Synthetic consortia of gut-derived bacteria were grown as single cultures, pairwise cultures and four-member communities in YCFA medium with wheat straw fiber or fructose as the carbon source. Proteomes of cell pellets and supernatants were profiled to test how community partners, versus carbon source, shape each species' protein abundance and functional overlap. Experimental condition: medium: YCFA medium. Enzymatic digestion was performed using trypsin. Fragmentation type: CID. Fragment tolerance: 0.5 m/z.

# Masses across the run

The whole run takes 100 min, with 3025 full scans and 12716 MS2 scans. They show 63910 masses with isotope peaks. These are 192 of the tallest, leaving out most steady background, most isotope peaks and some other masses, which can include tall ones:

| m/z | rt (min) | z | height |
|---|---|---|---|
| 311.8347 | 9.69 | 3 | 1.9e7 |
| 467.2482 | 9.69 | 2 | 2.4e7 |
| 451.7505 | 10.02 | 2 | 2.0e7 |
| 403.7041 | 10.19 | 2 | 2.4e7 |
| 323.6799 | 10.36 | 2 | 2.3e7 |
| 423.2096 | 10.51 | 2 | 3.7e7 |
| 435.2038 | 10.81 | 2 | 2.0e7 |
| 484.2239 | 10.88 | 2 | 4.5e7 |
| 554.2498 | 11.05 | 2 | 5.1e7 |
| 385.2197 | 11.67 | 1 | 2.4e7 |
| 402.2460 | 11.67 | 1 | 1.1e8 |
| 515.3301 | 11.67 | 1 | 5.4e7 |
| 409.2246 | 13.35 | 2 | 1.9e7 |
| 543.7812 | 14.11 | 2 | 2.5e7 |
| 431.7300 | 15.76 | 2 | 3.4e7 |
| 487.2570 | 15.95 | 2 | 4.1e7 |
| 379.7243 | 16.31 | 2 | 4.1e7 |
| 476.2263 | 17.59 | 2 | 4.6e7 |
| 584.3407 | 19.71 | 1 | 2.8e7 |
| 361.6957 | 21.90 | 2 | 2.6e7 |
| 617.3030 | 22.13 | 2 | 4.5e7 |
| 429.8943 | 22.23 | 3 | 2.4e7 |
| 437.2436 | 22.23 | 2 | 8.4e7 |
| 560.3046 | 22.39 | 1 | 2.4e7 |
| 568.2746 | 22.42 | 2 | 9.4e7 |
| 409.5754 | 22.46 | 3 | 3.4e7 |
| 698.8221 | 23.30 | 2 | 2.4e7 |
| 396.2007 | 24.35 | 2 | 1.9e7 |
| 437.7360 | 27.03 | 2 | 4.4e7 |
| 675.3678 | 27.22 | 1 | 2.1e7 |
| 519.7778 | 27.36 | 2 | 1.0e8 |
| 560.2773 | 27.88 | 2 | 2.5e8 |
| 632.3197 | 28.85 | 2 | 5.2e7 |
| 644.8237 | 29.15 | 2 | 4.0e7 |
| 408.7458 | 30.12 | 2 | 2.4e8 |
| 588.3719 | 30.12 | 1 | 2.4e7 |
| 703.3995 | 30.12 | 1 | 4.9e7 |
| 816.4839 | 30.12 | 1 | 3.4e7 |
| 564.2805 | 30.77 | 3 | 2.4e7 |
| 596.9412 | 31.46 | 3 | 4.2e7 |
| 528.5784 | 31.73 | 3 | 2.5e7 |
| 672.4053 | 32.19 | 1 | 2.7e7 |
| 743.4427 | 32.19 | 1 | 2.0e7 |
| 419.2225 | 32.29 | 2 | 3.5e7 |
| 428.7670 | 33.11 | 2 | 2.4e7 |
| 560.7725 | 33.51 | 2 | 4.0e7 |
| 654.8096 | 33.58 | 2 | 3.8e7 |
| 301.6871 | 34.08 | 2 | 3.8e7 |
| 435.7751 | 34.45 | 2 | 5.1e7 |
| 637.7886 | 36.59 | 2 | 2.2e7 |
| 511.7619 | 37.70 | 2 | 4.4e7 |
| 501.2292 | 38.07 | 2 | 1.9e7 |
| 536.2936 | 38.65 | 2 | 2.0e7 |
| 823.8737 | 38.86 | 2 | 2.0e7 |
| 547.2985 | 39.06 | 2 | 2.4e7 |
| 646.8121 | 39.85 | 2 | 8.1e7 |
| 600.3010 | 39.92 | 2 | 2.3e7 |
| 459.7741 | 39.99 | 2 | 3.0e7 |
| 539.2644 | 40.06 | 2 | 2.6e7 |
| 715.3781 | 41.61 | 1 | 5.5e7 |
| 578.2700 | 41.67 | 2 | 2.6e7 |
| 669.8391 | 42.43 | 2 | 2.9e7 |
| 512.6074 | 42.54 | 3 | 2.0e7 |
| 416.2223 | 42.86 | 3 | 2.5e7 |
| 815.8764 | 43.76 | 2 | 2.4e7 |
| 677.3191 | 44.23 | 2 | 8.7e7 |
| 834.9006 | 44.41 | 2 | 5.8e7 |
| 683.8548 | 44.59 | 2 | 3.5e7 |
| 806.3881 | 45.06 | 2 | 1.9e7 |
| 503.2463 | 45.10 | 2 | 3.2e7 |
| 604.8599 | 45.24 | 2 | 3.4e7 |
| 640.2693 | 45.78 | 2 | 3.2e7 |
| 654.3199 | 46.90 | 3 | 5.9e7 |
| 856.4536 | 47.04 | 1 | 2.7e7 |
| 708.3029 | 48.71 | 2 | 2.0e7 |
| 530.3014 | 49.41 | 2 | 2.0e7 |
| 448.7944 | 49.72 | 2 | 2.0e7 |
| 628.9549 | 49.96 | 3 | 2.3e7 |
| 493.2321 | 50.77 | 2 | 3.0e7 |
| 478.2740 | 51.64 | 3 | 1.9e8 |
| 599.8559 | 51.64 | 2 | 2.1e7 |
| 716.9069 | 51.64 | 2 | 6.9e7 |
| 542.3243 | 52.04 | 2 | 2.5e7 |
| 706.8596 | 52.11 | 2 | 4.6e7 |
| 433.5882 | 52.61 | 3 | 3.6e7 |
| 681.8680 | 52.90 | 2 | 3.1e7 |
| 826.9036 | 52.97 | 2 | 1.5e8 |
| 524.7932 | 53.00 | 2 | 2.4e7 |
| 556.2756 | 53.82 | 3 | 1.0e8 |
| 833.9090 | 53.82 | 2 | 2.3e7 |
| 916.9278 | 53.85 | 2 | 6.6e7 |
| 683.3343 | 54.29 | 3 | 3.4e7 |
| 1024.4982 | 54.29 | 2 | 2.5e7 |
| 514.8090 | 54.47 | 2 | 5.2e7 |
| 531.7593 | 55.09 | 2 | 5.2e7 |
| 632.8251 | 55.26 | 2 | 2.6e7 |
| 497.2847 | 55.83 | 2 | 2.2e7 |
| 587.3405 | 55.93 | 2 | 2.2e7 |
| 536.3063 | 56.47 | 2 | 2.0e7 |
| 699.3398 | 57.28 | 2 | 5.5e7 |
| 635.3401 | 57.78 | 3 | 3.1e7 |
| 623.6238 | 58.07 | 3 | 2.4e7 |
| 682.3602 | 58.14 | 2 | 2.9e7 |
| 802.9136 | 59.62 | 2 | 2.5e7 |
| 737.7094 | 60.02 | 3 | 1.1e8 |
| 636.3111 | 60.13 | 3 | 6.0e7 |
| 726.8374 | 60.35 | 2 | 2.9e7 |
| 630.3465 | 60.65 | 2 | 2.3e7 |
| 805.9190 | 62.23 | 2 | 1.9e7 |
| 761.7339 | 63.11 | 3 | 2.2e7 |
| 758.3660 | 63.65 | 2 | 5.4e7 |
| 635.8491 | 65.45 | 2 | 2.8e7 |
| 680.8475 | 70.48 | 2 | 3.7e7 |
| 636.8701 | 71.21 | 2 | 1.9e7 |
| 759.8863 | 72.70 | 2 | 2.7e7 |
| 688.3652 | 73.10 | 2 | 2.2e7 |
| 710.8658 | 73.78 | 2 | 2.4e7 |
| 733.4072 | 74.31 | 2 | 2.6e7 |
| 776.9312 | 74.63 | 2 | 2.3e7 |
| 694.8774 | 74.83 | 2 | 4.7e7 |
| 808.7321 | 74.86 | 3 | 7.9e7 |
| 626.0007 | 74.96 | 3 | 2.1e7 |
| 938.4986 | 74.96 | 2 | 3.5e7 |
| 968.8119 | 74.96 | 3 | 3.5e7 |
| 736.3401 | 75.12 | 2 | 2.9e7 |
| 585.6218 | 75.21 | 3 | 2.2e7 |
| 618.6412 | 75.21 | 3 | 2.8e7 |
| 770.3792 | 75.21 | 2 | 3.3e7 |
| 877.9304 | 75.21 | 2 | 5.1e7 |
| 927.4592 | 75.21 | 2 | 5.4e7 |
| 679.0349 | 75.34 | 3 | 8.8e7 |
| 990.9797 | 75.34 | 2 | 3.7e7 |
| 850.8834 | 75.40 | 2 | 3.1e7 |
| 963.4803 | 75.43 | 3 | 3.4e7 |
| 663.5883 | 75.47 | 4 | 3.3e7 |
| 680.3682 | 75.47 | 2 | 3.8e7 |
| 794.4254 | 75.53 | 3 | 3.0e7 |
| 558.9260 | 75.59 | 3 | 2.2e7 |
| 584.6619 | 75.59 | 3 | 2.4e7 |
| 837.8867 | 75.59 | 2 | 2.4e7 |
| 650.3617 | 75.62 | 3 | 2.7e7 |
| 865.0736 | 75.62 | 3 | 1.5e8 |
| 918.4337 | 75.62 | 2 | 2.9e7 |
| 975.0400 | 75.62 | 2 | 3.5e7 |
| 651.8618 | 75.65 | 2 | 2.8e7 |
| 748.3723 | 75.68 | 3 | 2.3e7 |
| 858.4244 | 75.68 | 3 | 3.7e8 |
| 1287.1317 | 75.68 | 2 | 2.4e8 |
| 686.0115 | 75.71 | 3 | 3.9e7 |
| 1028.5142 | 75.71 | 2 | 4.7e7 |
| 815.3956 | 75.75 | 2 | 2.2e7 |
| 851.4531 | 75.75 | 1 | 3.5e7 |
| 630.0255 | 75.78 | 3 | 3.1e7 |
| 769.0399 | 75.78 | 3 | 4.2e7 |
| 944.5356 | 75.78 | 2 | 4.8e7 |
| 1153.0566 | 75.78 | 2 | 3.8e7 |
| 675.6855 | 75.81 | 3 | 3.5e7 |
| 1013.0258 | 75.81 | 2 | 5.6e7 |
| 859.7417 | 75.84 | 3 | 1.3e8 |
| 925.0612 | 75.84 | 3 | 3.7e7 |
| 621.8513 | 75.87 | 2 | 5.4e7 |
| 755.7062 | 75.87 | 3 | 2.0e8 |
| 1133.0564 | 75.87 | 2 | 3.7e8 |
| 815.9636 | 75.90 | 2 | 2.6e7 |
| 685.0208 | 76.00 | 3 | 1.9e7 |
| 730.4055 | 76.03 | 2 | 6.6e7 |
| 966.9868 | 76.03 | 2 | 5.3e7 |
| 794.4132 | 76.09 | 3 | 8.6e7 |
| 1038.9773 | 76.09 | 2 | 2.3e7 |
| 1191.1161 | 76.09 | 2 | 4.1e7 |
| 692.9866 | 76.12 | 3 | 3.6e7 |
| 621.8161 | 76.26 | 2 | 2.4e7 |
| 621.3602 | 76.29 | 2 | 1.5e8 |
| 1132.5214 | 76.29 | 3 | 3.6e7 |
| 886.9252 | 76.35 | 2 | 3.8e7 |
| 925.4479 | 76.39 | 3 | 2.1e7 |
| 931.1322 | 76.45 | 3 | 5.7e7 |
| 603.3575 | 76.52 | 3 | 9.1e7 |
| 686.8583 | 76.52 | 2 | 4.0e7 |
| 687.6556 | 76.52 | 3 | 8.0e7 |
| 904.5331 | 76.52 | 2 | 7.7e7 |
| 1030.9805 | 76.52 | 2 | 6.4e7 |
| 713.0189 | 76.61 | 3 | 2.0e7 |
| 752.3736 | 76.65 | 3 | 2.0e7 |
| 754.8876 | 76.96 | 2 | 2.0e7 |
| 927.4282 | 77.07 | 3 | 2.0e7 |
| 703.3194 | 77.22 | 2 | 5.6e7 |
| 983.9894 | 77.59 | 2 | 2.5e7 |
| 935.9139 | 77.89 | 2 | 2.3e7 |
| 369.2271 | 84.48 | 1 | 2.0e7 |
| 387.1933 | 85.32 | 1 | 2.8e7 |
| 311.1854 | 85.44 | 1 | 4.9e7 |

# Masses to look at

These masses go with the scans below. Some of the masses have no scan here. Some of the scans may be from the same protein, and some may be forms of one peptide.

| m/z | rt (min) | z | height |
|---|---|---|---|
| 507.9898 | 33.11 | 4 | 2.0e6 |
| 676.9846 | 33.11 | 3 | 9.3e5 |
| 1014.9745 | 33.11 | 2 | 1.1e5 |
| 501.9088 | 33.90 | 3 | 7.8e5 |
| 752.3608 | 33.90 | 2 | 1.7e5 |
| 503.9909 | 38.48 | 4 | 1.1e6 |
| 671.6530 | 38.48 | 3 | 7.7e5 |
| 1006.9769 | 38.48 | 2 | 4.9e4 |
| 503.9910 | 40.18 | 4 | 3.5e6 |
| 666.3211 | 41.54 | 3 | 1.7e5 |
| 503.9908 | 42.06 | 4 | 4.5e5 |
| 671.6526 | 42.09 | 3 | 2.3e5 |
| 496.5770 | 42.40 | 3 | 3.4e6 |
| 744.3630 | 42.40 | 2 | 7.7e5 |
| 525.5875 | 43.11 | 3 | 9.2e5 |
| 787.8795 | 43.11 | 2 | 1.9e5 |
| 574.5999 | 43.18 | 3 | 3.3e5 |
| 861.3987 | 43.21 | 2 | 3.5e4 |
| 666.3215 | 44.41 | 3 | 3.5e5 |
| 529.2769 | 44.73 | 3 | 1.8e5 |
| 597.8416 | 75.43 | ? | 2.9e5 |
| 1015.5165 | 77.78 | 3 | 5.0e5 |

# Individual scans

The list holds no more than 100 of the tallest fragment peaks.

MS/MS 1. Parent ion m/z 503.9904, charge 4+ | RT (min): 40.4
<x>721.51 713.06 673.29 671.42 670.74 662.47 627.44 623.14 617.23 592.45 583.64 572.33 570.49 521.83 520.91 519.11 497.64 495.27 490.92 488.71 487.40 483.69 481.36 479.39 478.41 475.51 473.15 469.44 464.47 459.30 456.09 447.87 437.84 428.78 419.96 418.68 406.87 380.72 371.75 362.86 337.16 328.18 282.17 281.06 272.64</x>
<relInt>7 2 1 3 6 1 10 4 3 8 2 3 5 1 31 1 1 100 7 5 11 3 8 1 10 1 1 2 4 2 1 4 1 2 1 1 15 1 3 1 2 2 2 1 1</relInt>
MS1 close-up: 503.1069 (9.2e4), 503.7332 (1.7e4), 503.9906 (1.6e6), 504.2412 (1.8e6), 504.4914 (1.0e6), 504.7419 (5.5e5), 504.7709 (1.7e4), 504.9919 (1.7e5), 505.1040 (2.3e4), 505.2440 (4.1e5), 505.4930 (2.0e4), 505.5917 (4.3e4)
Labelled peaks: y6++ = 406.87, y8++ = 520.91, y9++ = 570.49, y10++ = 627.44, y11++ = 670.74, y12++ = 721.51, b6 = 572.33, b10++ = 487.40, b10-H2O++ = 478.41, b12-H2O++ = 592.45
Peptide: KDGGTLTSNVIDMHSM(ox)YK
Confidence in the match: fair
Alternatives: KDGGTLTSNVIDM(ox)HSMYK (speculative)
Localization is not certain.
Source protein: Putative endopeptidase (SAMN02745229_03745, A0A1M6EM26, Butyrivibrio fibrisolvens)

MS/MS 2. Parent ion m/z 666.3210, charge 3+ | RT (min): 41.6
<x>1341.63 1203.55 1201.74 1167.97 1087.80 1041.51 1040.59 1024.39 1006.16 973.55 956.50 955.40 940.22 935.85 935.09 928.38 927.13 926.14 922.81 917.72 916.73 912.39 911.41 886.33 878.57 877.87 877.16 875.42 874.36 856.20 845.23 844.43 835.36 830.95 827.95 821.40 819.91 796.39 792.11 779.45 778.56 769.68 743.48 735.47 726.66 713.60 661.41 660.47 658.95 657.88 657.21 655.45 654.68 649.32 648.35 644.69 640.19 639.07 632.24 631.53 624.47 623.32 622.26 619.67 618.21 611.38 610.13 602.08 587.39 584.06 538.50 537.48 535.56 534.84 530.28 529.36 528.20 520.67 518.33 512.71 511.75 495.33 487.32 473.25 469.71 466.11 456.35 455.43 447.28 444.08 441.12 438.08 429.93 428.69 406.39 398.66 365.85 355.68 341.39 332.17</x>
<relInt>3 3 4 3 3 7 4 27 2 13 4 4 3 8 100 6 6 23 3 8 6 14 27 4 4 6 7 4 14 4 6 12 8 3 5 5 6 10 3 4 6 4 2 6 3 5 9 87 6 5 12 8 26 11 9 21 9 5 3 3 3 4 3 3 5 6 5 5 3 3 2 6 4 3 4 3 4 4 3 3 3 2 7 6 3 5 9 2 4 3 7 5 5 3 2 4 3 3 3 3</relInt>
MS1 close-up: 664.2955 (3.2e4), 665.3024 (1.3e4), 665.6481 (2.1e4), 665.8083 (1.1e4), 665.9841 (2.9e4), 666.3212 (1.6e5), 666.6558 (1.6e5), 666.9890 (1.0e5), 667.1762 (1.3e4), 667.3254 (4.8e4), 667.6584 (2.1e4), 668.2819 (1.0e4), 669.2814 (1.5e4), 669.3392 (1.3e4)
Labelled peaks: y4 = 528.20, y6 = 796.39, y7 = 911.41, y7++ = 456.35, y8 = 1024.39, y17++ = 935.09, b9 = 874.36, b10 = 973.55, b12 = 1201.74, b16++ = 844.43, y5-NH3 = 648.35, b16-H2O++ = 835.36, b17++ or y17-H2O++ = 926.14, precursor-H2O+++ = 660.47, b9 iso1 = 875.42, y7 iso1 = 912.39
Peptide: KDGGTLTSNVIDMHSMYK
Confidence in the match: firm
Source protein: Putative endopeptidase (SAMN02745229_03745, A0A1M6EM26, Butyrivibrio fibrisolvens)

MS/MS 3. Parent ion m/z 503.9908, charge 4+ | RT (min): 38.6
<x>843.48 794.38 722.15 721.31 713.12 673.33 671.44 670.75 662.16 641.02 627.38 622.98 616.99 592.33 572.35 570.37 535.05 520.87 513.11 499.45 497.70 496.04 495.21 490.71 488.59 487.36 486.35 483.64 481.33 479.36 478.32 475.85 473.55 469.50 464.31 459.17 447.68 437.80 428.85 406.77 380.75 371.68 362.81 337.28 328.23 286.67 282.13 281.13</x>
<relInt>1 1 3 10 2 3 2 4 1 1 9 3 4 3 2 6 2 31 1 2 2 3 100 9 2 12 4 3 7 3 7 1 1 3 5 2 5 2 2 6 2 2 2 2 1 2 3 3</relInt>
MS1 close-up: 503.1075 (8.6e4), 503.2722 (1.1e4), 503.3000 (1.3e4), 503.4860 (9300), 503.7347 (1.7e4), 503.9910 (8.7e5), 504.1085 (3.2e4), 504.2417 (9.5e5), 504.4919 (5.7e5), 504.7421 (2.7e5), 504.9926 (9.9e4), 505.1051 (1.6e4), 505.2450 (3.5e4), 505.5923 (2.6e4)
Labelled peaks: y6++ = 406.77, y7++ = 464.31, y8++ = 520.87, y9++ = 570.37, y10++ = 627.38, y11++ = 670.75, y12++ = 721.31, b6 = 572.35, b7 = 673.33, b7++ = 337.28, b10++ = 487.36, b14+++ = 490.71
Peptide: KDGGTLTSNVIDMHSM(ox)YK
Confidence in the match: tentative
Alternatives: KDGGTLTSNVIDM(ox)HSMYK (tentative)
Localization is not certain.
Source protein: Putative endopeptidase (SAMN02745229_03745, A0A1M6EM26, Butyrivibrio fibrisolvens)

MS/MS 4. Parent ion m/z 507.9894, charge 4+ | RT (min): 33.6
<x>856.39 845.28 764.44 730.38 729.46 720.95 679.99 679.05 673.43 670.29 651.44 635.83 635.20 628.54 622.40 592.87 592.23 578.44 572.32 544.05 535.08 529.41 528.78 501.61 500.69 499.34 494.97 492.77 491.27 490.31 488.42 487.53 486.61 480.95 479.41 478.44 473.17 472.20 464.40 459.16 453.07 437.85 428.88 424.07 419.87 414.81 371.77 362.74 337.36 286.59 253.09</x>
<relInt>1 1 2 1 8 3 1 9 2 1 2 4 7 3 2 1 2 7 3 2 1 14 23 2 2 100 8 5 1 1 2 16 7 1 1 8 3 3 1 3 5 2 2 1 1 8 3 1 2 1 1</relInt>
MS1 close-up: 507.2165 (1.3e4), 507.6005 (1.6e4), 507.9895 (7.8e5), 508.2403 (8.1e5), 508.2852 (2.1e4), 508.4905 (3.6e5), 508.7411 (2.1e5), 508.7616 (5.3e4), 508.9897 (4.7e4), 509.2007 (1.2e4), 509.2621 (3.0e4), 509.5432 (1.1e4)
Labelled peaks: y6++ = 414.81, y7++ = 472.20, y8++ = 528.78, y9++ = 578.44, y10++ = 635.20, y11++ = 679.05, y11+++ = 453.07, y12++ = 729.46, b5 = 459.16, b6 = 572.32, b7++ = 337.36, b10++ = 487.53, b9-H2O++ = 428.88, b10-H2O++ = 478.44
Peptide: KDGGTLTSNVIDM(ox)HSM(ox)YK
Confidence in the match: firm
Source protein: Putative endopeptidase (SAMN02745229_03745, A0A1M6EM26, Butyrivibrio fibrisolvens)

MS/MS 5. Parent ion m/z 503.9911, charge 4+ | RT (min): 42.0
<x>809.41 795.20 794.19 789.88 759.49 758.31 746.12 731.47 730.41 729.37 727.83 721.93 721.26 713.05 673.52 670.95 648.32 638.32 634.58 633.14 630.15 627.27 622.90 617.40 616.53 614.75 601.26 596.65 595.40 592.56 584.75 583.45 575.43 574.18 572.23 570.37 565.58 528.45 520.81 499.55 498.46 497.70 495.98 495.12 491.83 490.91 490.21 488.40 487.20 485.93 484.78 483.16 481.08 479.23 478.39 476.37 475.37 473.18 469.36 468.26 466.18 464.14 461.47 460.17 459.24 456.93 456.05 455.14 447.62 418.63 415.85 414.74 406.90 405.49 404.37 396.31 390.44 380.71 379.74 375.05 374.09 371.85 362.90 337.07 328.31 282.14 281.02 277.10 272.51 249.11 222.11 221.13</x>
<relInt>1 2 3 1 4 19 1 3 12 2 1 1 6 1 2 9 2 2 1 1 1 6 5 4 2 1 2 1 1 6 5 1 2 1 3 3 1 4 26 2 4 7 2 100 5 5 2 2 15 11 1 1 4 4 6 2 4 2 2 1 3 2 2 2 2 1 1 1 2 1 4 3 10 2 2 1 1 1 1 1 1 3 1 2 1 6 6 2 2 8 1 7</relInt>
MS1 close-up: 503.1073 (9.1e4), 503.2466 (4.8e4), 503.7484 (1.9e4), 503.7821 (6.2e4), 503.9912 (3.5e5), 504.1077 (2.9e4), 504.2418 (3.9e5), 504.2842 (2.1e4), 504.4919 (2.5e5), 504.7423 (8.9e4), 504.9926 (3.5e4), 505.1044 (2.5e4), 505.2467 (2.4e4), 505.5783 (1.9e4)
Compared with scan 4, this peptide measures about 15.99 Da lighter. Shared peaks include that scan's b6 and b10++. Shifted by that mass, divided by the ion's charge: that scan's y6++ to 406.90, y8++ to 520.81, y9++ to 570.37, y11++ to 670.95.
Labelled peaks: y6++ = 406.90, y8++ = 520.81, y9++ = 570.37, y11++ = 670.95, b6 = 572.23, b10++ = 487.20
Peptide: KDGGTLTSNVIDM(ox)HSMYK
Confidence in the match: tentative
Alternatives: KDGGTLTSNVIDMHSM(ox)YK (speculative)
Localization is not certain.
Source protein: Putative endopeptidase (SAMN02745229_03745, A0A1M6EM26, Butyrivibrio fibrisolvens)

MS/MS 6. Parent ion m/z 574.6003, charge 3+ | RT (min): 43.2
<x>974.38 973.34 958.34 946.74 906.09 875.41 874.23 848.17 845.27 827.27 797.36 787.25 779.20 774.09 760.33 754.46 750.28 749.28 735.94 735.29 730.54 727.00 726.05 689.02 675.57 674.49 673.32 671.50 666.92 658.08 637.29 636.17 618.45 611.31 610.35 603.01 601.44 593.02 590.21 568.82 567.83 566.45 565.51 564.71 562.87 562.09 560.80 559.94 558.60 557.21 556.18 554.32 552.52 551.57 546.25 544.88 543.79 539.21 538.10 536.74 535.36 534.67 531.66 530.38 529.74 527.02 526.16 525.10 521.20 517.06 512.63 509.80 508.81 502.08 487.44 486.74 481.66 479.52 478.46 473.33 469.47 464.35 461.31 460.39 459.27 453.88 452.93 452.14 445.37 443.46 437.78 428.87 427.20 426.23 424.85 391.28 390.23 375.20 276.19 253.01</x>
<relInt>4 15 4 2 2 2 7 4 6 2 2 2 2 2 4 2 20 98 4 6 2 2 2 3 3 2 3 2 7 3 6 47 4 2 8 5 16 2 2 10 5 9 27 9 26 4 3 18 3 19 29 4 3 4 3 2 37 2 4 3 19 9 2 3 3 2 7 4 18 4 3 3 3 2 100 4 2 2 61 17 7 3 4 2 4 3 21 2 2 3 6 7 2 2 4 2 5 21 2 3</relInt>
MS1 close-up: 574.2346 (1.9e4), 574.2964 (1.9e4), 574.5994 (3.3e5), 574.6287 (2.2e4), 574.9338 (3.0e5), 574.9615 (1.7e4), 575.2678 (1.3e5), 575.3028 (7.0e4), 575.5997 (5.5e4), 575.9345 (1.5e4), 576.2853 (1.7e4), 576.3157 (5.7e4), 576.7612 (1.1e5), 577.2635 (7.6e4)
Relative to scan 4, the neutral mass is about 307.15 Da lighter. Shared peaks include that scan's b5 and b10++. Shifted by that mass, divided by the ion's charge: scan 4's y8++ to 375.20 (y6++ here).
Labelled peaks: y2 = 253.01, y3 = 390.23, y4 = 521.20, y5 = 636.17, y6 = 749.28, y6++ = 375.20, b5 = 459.27, b7 = 673.32, b8 = 760.33, b10 = 973.34, b10++ = 487.44, b11++ = 543.79, b12++ = 601.44, b10-H2O++ = 478.46, b11-H2O++ = 534.67, precursor-H2O+++ = 568.82, y3 iso1 = 391.28, b5 iso1 = 460.39, y5 iso1 = 637.29, y6 iso1 = 750.28, b10 iso1 = 974.38
Peptide: KDGGTLTSNVIDMHSM(ox)
Confidence in the match: firm
Source protein: Putative endopeptidase (SAMN02745229_03745, A0A1M6EM26, Butyrivibrio fibrisolvens)

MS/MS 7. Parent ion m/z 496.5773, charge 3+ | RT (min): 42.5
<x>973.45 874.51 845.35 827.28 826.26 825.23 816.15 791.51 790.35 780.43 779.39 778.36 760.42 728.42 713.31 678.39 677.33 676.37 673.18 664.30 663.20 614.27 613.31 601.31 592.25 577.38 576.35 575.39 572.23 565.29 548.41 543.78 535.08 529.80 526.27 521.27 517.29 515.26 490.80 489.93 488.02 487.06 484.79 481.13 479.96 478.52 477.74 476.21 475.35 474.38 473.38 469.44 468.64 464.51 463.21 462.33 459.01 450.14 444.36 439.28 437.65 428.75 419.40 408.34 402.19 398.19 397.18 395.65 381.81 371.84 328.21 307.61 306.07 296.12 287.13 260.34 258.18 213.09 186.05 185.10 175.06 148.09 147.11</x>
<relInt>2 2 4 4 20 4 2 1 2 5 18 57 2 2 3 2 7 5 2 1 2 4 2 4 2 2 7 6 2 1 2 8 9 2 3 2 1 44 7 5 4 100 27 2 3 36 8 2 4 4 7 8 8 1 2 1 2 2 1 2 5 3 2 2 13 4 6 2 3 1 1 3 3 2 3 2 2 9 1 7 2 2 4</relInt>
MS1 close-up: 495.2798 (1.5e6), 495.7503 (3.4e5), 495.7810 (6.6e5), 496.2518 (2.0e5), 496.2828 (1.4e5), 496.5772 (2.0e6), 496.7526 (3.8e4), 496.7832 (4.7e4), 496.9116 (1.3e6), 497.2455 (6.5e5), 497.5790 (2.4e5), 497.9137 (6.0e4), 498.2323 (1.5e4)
Compared with scan 2, the neutral mass is about 509.23 Da lighter. Moved by the same mass: that scan's y6 to 287.13 (y2 here), y7 to 402.19 (y3 here), y8 to 515.26 (y4 here).
Labelled peaks: y2 = 287.13, y3 = 402.19, y4 = 515.26, y5 = 614.27, y7++ = 408.34, b6 = 572.23, b10++ = 487.06, b11++ = 543.78, b12++ = 601.31, b10-H2O++ = 478.52, b11-H2O++ = 535.08
Peptide: KDGGTLTSNVIDMH
Confidence in the match: firm
Source protein: Putative endopeptidase (SAMN02745229_03745, A0A1M6EM26, Butyrivibrio fibrisolvens)

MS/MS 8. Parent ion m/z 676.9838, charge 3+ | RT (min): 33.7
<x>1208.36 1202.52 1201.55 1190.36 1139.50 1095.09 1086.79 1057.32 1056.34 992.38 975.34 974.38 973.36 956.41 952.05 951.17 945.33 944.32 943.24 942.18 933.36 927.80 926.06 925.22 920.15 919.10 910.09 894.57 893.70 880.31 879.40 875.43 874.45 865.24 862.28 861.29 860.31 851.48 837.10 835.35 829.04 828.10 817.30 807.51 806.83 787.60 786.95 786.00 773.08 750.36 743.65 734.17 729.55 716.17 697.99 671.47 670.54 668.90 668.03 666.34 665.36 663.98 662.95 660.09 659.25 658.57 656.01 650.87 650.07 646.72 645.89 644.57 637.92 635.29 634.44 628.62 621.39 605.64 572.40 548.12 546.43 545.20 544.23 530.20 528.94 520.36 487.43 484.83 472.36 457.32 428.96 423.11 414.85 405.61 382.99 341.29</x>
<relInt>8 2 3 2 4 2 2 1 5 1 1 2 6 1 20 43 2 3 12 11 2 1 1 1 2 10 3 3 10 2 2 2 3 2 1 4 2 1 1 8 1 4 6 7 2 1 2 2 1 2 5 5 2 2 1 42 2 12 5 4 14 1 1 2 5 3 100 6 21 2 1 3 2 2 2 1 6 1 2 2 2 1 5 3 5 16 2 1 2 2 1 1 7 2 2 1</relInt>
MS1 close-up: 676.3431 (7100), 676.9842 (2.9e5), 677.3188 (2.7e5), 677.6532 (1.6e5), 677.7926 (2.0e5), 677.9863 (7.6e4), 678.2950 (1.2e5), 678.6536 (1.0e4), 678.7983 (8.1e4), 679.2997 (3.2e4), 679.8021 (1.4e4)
Compared with scan 2, this peptide measures about 31.99 Da heavier. The peaks in common include scan 2's b9, b10 and b12. Moved by the same mass, divided by the ion's charge: scan 2's y7 to 943.24, y8 to 1056.34, y17++ to 951.17.
Labelled peaks: y7 = 943.24, y8 = 1056.34, y10++ = 635.29, y13++ = 786.00, y16++ = 893.70, y17++ = 951.17, b6 = 572.40, b9 = 874.45, b10 = 973.36, b12 = 1201.55, b17++ or y17-H2O++ = 942.18, b9 iso1 = 875.43, y7 iso1 = 944.32, b10 iso1 = 974.38, y8 iso1 = 1057.32, b12 iso1 = 1202.52
Peptide: KDGGTLTSNVIDM(ox)HSM(ox)YK
Confidence in the match: firm
Source protein: Putative endopeptidase (SAMN02745229_03745, A0A1M6EM26, Butyrivibrio fibrisolvens)

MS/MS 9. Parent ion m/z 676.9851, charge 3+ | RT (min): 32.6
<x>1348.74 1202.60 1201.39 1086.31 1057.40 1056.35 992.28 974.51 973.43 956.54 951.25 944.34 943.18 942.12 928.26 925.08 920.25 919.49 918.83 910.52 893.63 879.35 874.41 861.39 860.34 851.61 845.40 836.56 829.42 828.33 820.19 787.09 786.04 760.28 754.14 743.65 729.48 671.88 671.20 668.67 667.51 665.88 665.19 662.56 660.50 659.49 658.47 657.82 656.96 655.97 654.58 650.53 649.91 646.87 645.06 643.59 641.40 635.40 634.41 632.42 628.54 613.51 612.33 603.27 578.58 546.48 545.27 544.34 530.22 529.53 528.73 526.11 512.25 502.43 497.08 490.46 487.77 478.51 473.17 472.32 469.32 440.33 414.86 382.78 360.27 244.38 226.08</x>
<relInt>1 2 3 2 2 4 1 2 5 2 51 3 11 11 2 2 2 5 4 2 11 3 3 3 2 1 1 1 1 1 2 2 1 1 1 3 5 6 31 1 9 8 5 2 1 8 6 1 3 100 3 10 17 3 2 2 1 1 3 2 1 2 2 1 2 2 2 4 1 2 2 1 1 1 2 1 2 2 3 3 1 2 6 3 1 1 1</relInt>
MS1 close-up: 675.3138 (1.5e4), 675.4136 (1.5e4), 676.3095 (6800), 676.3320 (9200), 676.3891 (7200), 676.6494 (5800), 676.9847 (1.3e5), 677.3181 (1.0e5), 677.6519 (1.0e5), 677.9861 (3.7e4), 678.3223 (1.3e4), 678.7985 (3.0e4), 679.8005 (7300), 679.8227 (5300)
The same precursor as scan 8. The peaks in common include scan 8's b9, b10, b12, y8, y16++ and y17++.
Labelled peaks: y7++ = 472.32, y8 = 1056.35, y12++ = 729.48, y16++ = 893.63, y17++ = 951.25, y17+++ = 634.41, b9 = 874.41, b10 = 973.43, b12 = 1201.39, b16++ = 860.34, b13-H2O++ = 665.88, b17++ or y17-H2O++ = 942.12, precursor-H2O+++ = 671.20, b10 iso1 = 974.51, y8 iso1 = 1057.40
Peptide: KDGGTLTSNVIDM(ox)HSM(ox)YK
Confidence in the match: firm
Source protein: Putative endopeptidase (SAMN02745229_03745, A0A1M6EM26, Butyrivibrio fibrisolvens)

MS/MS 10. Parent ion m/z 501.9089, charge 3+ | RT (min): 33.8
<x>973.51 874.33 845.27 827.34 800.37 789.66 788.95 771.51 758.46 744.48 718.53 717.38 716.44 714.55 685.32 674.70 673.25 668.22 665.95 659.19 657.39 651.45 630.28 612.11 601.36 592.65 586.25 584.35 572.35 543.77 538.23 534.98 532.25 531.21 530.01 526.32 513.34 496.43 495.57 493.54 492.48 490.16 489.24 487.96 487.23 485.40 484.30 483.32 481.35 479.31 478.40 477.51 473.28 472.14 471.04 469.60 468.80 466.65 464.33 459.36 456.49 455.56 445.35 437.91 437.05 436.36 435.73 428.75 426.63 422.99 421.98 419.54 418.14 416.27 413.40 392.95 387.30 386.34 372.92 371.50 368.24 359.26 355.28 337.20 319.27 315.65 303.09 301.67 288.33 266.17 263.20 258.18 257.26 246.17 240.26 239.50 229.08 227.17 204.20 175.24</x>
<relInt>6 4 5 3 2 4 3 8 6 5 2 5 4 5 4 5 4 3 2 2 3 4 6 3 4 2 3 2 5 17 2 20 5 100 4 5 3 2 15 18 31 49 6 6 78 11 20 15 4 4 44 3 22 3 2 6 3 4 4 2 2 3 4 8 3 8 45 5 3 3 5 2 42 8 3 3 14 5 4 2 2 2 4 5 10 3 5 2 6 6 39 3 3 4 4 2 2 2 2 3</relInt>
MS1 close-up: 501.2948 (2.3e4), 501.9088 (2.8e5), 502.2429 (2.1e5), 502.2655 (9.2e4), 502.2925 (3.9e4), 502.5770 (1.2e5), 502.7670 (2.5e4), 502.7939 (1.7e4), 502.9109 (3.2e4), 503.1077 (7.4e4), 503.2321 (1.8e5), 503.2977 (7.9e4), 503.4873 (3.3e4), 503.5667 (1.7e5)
Relative to scan 7, the neutral mass is about 15.99 Da heavier. Shared peaks include that scan's b6, b10++ and b11++. Shifted by that mass, divided by the ion's charge: that scan's y2 to 303.09, y3 to 418.14, y4 to 531.21, y5 to 630.28, y7++ to 416.27.
Labelled peaks: y2 = 303.09, y3 = 418.14, y4 = 531.21, y5 = 630.28, y7++ = 416.27, b5 = 459.36, b6 = 572.35, b9 = 874.33, b10 = 973.51, b10++ = 487.23, b11++ = 543.77, b10-H2O++ = 478.40, b11-H2O++ = 534.98, y4 iso1 = 532.25
Peptide: KDGGTLTSNVIDM(ox)H
Confidence in the match: firm
Source protein: Putative endopeptidase (SAMN02745229_03745, A0A1M6EM26, Butyrivibrio fibrisolvens)

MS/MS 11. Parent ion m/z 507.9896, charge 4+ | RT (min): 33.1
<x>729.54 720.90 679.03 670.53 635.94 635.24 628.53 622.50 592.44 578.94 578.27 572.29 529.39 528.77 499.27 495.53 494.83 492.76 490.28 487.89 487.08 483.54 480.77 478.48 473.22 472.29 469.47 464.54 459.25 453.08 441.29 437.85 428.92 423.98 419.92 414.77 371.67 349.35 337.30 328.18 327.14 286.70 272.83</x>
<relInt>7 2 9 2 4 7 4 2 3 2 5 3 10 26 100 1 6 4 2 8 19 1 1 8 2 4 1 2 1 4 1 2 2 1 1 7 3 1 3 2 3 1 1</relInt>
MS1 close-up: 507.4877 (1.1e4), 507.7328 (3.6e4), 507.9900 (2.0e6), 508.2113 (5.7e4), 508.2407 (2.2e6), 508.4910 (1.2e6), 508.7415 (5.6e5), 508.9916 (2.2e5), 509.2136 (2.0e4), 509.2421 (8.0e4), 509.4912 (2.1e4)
Same precursor as scan 4. The peaks in common include that scan's b7++, y6++, y7++, y8++, y9++, y10++, y11++ and y12++.
Labelled peaks: y6++ = 414.77, y7++ = 472.29, y8++ = 528.77, y9++ = 578.27, y10++ = 635.24, y11++ = 679.03, y12++ = 729.54, b6 = 572.29, b7++ = 337.30, b10-H2O++ = 478.48
Peptide: KDGGTLTSNVIDM(ox)HSM(ox)YK
Confidence in the match: firm
Source protein: Putative endopeptidase (SAMN02745229_03745, A0A1M6EM26, Butyrivibrio fibrisolvens)

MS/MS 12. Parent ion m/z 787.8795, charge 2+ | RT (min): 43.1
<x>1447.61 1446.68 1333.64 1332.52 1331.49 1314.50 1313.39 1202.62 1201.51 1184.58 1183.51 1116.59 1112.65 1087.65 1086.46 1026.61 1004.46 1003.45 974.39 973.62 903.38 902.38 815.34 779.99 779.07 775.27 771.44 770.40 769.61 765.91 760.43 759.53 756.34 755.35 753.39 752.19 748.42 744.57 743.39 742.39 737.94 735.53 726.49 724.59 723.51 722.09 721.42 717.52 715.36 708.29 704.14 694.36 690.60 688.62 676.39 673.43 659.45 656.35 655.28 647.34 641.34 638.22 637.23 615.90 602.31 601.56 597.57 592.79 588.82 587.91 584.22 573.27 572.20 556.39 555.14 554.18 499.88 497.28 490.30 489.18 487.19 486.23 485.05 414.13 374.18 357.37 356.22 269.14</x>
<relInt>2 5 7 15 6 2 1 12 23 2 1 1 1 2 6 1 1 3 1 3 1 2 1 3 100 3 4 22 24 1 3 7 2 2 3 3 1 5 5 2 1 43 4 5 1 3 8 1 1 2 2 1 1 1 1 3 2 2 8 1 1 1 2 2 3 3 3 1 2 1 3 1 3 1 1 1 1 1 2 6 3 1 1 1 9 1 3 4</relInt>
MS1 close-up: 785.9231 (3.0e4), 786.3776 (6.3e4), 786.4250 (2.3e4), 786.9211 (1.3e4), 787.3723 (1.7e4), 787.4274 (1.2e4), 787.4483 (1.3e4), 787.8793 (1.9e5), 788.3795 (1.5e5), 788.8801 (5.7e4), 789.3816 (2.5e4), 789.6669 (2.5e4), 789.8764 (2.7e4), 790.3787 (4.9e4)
Against scan 7, the neutral mass is about 87.03 Da heavier. The peaks in common include that scan's b6. Moved by the same mass: that scan's y2 to 374.18 (y3 here), y3 to 489.18 (y4 here).
Labelled peaks: y3 = 374.18, y4 = 489.18, y8 = 902.38, y9 = 1003.45, y13 = 1331.49, y14 = 1446.68, b6 = 572.20, b7 = 673.43, b10 = 973.62, b11 = 1086.46, b12 = 1201.51, b13 = 1332.52, b14++ = 735.53, y3-H2O = 356.22, y5-H2O = 584.22, b7-H2O = 655.28, b8-NH3 = 743.39, precursor-H2O++ = 779.07, y4 iso1 = 490.30, b6 iso1 = 573.27, y8 iso1 = 903.38, y9 iso1 = 1004.46, b11 iso1 = 1087.65, b12 iso1 = 1202.62, b13 iso1 = 1333.64, y14 iso1 = 1447.61
Peptide: KDGGTLTSNVIDMHS
Confidence in the match: firm
Source protein: Putative endopeptidase (SAMN02745229_03745, A0A1M6EM26, Butyrivibrio fibrisolvens)

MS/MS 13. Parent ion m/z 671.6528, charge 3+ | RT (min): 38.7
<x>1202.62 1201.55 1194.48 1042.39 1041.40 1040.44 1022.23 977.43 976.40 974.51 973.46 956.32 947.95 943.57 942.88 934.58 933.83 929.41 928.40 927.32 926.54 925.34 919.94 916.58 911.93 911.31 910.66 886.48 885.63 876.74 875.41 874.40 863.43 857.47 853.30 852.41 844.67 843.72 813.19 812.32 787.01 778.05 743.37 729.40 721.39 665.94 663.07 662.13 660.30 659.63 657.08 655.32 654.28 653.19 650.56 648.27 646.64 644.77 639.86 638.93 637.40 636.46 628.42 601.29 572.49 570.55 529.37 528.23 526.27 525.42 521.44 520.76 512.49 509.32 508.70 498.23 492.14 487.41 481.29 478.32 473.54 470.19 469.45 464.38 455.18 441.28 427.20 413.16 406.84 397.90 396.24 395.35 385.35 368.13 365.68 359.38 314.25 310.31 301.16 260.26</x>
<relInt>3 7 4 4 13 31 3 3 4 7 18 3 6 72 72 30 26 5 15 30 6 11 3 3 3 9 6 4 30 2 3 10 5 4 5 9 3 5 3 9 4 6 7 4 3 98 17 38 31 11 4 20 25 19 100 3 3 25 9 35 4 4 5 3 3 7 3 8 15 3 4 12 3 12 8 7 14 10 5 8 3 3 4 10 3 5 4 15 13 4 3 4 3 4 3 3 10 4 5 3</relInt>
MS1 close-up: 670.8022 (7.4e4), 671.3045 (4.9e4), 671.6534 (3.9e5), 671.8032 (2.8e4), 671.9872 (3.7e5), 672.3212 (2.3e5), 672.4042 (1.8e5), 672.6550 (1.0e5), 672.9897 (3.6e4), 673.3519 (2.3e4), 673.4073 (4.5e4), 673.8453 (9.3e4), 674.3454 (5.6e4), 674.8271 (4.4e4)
Relative to scan 4, the neutral mass is about 15.99 Da lighter. Shared peaks include scan 4's b10++. Shifted by that mass, divided by the ion's charge: scan 4's y6++ to 406.84, y7++ to 464.38, y8++ to 520.76, y12++ to 721.39.
Labelled peaks: y4 = 528.23, y6 = 812.32, y6++ = 406.84, y7 = 927.32, y7++ = 464.38, y8 = 1040.44, y8++ = 520.76, y12++ = 721.39, y16++ = 885.63, y17++ = 942.88, b3 = 301.16, b9 = 874.40, b10 = 973.46, b10++ = 487.41, b12 = 1201.55, b12++ = 601.29, b16++ = 852.41, b17-NH3++ or b17-H2O++ = 925.34, b17++ or y17-H2O++ = 933.83, y4 iso1 = 529.37, y6 iso1 = 813.19, b9 iso1 = 875.41, y7 iso1 = 928.40, b10 iso1 = 974.51, y8 iso1 = 1041.40, b12 iso1 = 1202.62
Peptide: KDGGTLTSNVIDM(ox)HSMYK
Confidence in the match: firm
Source protein: Putative endopeptidase (SAMN02745229_03745, A0A1M6EM26, Butyrivibrio fibrisolvens)

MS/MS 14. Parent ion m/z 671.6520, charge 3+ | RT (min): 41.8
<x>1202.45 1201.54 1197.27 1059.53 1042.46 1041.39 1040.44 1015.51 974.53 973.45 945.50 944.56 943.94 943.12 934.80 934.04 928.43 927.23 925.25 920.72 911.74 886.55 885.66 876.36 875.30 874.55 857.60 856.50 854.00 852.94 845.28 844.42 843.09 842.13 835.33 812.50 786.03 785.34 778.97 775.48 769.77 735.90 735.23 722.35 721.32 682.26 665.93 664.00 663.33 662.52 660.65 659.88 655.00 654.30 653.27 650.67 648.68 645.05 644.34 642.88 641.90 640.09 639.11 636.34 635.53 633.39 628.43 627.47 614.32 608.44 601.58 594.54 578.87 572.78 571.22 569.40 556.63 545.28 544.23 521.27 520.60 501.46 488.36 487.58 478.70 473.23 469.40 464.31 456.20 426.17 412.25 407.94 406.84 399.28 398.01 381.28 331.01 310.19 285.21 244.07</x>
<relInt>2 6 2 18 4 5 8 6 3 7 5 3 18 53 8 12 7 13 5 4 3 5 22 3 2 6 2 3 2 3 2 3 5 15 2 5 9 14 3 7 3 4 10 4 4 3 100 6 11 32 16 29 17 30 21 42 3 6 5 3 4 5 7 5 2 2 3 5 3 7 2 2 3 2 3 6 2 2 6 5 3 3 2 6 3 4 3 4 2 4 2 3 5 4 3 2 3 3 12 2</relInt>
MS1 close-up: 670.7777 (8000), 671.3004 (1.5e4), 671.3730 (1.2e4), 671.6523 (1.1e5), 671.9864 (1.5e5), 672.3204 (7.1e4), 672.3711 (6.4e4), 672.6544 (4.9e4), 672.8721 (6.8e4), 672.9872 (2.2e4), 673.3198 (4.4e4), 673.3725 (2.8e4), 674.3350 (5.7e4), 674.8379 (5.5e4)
Same precursor as scan 13, but 3 min later. A modification may sit on another residue here, which would move the fragments between the two sites. Shared peaks include that scan's b9, b10, b12, y7, y8, y16++ and y17++.
Labelled peaks: y2 = 310.19, y7 = 927.23, y8 = 1040.44, y16++ = 885.66, y17++ = 943.12, b2 = 244.07, b9 = 874.55, b10 = 973.45, b12 = 1201.54, b14++ = 735.23, b17++ or y17-H2O++ = 934.04, precursor-H2O+++ = 665.93, b10 iso1 = 974.53, y8 iso1 = 1041.39, b12 iso1 = 1202.45
Peptide: KDGGTLTSNVIDMHSM(ox)YK
Confidence in the match: firm
Source protein: Putative endopeptidase (SAMN02745229_03745, A0A1M6EM26, Butyrivibrio fibrisolvens)

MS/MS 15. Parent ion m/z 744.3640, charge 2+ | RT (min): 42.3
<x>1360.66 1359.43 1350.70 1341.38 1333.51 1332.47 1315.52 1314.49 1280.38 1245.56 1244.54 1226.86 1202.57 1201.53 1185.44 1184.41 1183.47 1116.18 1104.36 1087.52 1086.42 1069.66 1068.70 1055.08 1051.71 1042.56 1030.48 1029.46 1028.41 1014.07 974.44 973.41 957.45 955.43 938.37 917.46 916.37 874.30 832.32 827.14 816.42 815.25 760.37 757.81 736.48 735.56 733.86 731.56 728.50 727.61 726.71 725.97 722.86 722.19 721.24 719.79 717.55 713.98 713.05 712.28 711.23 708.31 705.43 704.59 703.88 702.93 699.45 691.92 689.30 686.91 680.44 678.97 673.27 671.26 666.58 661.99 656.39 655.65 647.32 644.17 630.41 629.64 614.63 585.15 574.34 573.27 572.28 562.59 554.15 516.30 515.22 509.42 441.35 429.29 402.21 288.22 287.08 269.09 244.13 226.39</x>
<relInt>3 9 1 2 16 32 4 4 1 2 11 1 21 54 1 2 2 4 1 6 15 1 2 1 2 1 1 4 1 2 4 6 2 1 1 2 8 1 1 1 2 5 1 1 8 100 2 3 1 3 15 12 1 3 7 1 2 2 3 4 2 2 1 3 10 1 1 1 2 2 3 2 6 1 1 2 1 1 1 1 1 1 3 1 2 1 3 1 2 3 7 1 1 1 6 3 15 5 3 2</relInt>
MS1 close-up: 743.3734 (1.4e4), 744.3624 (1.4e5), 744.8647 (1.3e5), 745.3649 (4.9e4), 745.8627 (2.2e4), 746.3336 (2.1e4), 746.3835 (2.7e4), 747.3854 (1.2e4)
The same neutral mass as scan 7, in a different charge state and at about the same time. Recurring here: that scan's b6, y2 and y3.
Labelled peaks: y2 = 287.08, y3 = 402.21, y7 = 815.25, y8 = 916.37, y9 = 1029.46, y12 = 1244.54, y13 = 1359.43, y13++ = 680.44, b2 = 244.13, b6 = 572.28, b7 = 673.27, b10 = 973.41, b11 = 1086.42, b12 = 1201.53, b13 = 1332.47, y2-H2O = 269.09, y6-NH3 = 711.23, b6-H2O = 554.15, b12-H2O = 1183.47, b13-H2O = 1314.49, b13-NH3 = 1315.52, precursor-H2O++ = 735.56, b6 iso1 = 573.27, y7 iso1 = 816.42, y8 iso1 = 917.46, b10 iso1 = 974.44, y9 iso1 = 1030.48, b11 iso1 = 1087.52, b12 iso1 = 1202.57, y12 iso1 = 1245.56, b13 iso1 = 1333.51
Peptide: KDGGTLTSNVIDMH
Confidence in the match: firm
Source protein: Putative endopeptidase (SAMN02745229_03745, A0A1M6EM26, Butyrivibrio fibrisolvens)

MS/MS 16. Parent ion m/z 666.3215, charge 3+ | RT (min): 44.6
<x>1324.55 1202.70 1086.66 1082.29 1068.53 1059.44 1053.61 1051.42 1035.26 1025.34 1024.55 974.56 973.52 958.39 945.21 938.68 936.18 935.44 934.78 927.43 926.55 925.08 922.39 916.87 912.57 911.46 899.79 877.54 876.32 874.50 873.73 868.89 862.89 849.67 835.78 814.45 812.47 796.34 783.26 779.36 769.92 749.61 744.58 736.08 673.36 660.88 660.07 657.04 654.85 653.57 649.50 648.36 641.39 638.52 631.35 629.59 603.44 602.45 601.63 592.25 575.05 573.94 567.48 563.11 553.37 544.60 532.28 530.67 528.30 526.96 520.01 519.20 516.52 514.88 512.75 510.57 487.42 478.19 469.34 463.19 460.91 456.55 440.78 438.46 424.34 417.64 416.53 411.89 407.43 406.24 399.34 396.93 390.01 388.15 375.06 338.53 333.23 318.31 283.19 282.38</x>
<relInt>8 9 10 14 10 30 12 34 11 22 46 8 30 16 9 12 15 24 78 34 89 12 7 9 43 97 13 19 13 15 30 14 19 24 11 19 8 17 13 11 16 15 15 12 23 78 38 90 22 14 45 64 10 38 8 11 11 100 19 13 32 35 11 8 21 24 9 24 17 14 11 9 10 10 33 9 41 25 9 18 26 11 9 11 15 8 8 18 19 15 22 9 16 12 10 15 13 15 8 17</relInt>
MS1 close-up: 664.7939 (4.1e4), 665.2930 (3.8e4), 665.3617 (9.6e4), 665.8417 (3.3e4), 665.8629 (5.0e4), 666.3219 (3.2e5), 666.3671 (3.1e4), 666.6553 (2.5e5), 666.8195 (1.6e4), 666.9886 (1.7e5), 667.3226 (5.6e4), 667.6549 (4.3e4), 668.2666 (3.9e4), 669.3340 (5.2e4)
The same precursor as scan 2, but 3 min later. Shared peaks include scan 2's b10, y4, y6, y7, y8 and y17++.
Labelled peaks: y4 = 528.30, y6 = 796.34, y7 = 911.46, y8 = 1024.55, y8++ = 512.75, y11 = 1324.55, y16++ = 877.54, y17++ = 934.78, b7 = 673.36, b10 = 973.52, b10++ = 487.42, b11 = 1086.66, b12++ = 601.63, y13++ or b15-H2O++ = 769.92, y6-NH3 or b15++ = 779.36, y7 iso1 = 912.57, b10 iso1 = 974.56
Peptide: KDGGTLTSNVIDMHSMYK
Confidence in the match: firm
Source protein: Putative endopeptidase (SAMN02745229_03745, A0A1M6EM26, Butyrivibrio fibrisolvens)

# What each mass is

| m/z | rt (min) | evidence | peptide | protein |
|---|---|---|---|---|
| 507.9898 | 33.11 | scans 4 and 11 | KDGGTLTSNVIDM(ox)HSM(ox)YK | Putative endopeptidase (A0A1M6EM26) |
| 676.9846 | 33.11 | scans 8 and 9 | KDGGTLTSNVIDM(ox)HSM(ox)YK | Putative endopeptidase (A0A1M6EM26) |
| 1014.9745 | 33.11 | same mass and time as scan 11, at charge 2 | KDGGTLTSNVIDM(ox)HSM(ox)YK | Putative endopeptidase (A0A1M6EM26) |
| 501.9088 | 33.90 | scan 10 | KDGGTLTSNVIDM(ox)H | Putative endopeptidase (A0A1M6EM26) |
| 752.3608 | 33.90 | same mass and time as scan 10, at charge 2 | KDGGTLTSNVIDM(ox)H | Putative endopeptidase (A0A1M6EM26) |
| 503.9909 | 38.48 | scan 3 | KDGGTLTSNVIDMHSM(ox)YK (site uncertain) | Putative endopeptidase (A0A1M6EM26) |
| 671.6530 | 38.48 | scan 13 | KDGGTLTSNVIDM(ox)HSMYK | Putative endopeptidase (A0A1M6EM26) |
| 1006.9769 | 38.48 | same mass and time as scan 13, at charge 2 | KDGGTLTSNVIDM(ox)HSMYK | Putative endopeptidase (A0A1M6EM26) |
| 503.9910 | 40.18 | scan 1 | KDGGTLTSNVIDMHSM(ox)YK (site uncertain) | Putative endopeptidase (A0A1M6EM26) |
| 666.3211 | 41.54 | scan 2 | KDGGTLTSNVIDMHSMYK | Putative endopeptidase (A0A1M6EM26) |
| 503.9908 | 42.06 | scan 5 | KDGGTLTSNVIDM(ox)HSMYK (site uncertain) | Putative endopeptidase (A0A1M6EM26) |
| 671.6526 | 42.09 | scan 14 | KDGGTLTSNVIDMHSM(ox)YK | Putative endopeptidase (A0A1M6EM26) |
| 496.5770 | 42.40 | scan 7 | KDGGTLTSNVIDMH | Putative endopeptidase (A0A1M6EM26) |
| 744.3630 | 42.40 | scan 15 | KDGGTLTSNVIDMH | Putative endopeptidase (A0A1M6EM26) |
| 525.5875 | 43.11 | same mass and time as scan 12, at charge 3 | KDGGTLTSNVIDMHS | Putative endopeptidase (A0A1M6EM26) |
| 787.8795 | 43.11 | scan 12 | KDGGTLTSNVIDMHS | Putative endopeptidase (A0A1M6EM26) |
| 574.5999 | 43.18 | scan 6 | KDGGTLTSNVIDMHSM(ox) | Putative endopeptidase (A0A1M6EM26) |
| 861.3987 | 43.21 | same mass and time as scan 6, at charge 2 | KDGGTLTSNVIDMHSM(ox) | Putative endopeptidase (A0A1M6EM26) |
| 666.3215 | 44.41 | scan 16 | KDGGTLTSNVIDMHSMYK | Putative endopeptidase (A0A1M6EM26) |
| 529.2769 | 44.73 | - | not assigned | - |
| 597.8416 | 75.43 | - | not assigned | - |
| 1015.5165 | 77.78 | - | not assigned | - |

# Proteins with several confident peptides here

- Scans 1, 2, 3, 4, 5, 6, 7, 8, 9, 10, 11, 12, 13, 14, 15 and 16: 4 peptides of Putative endopeptidase (SAMN02745229_03745, A0A1M6EM26, Butyrivibrio fibrisolvens). These scans cover residues 449-466 of its 685 residues.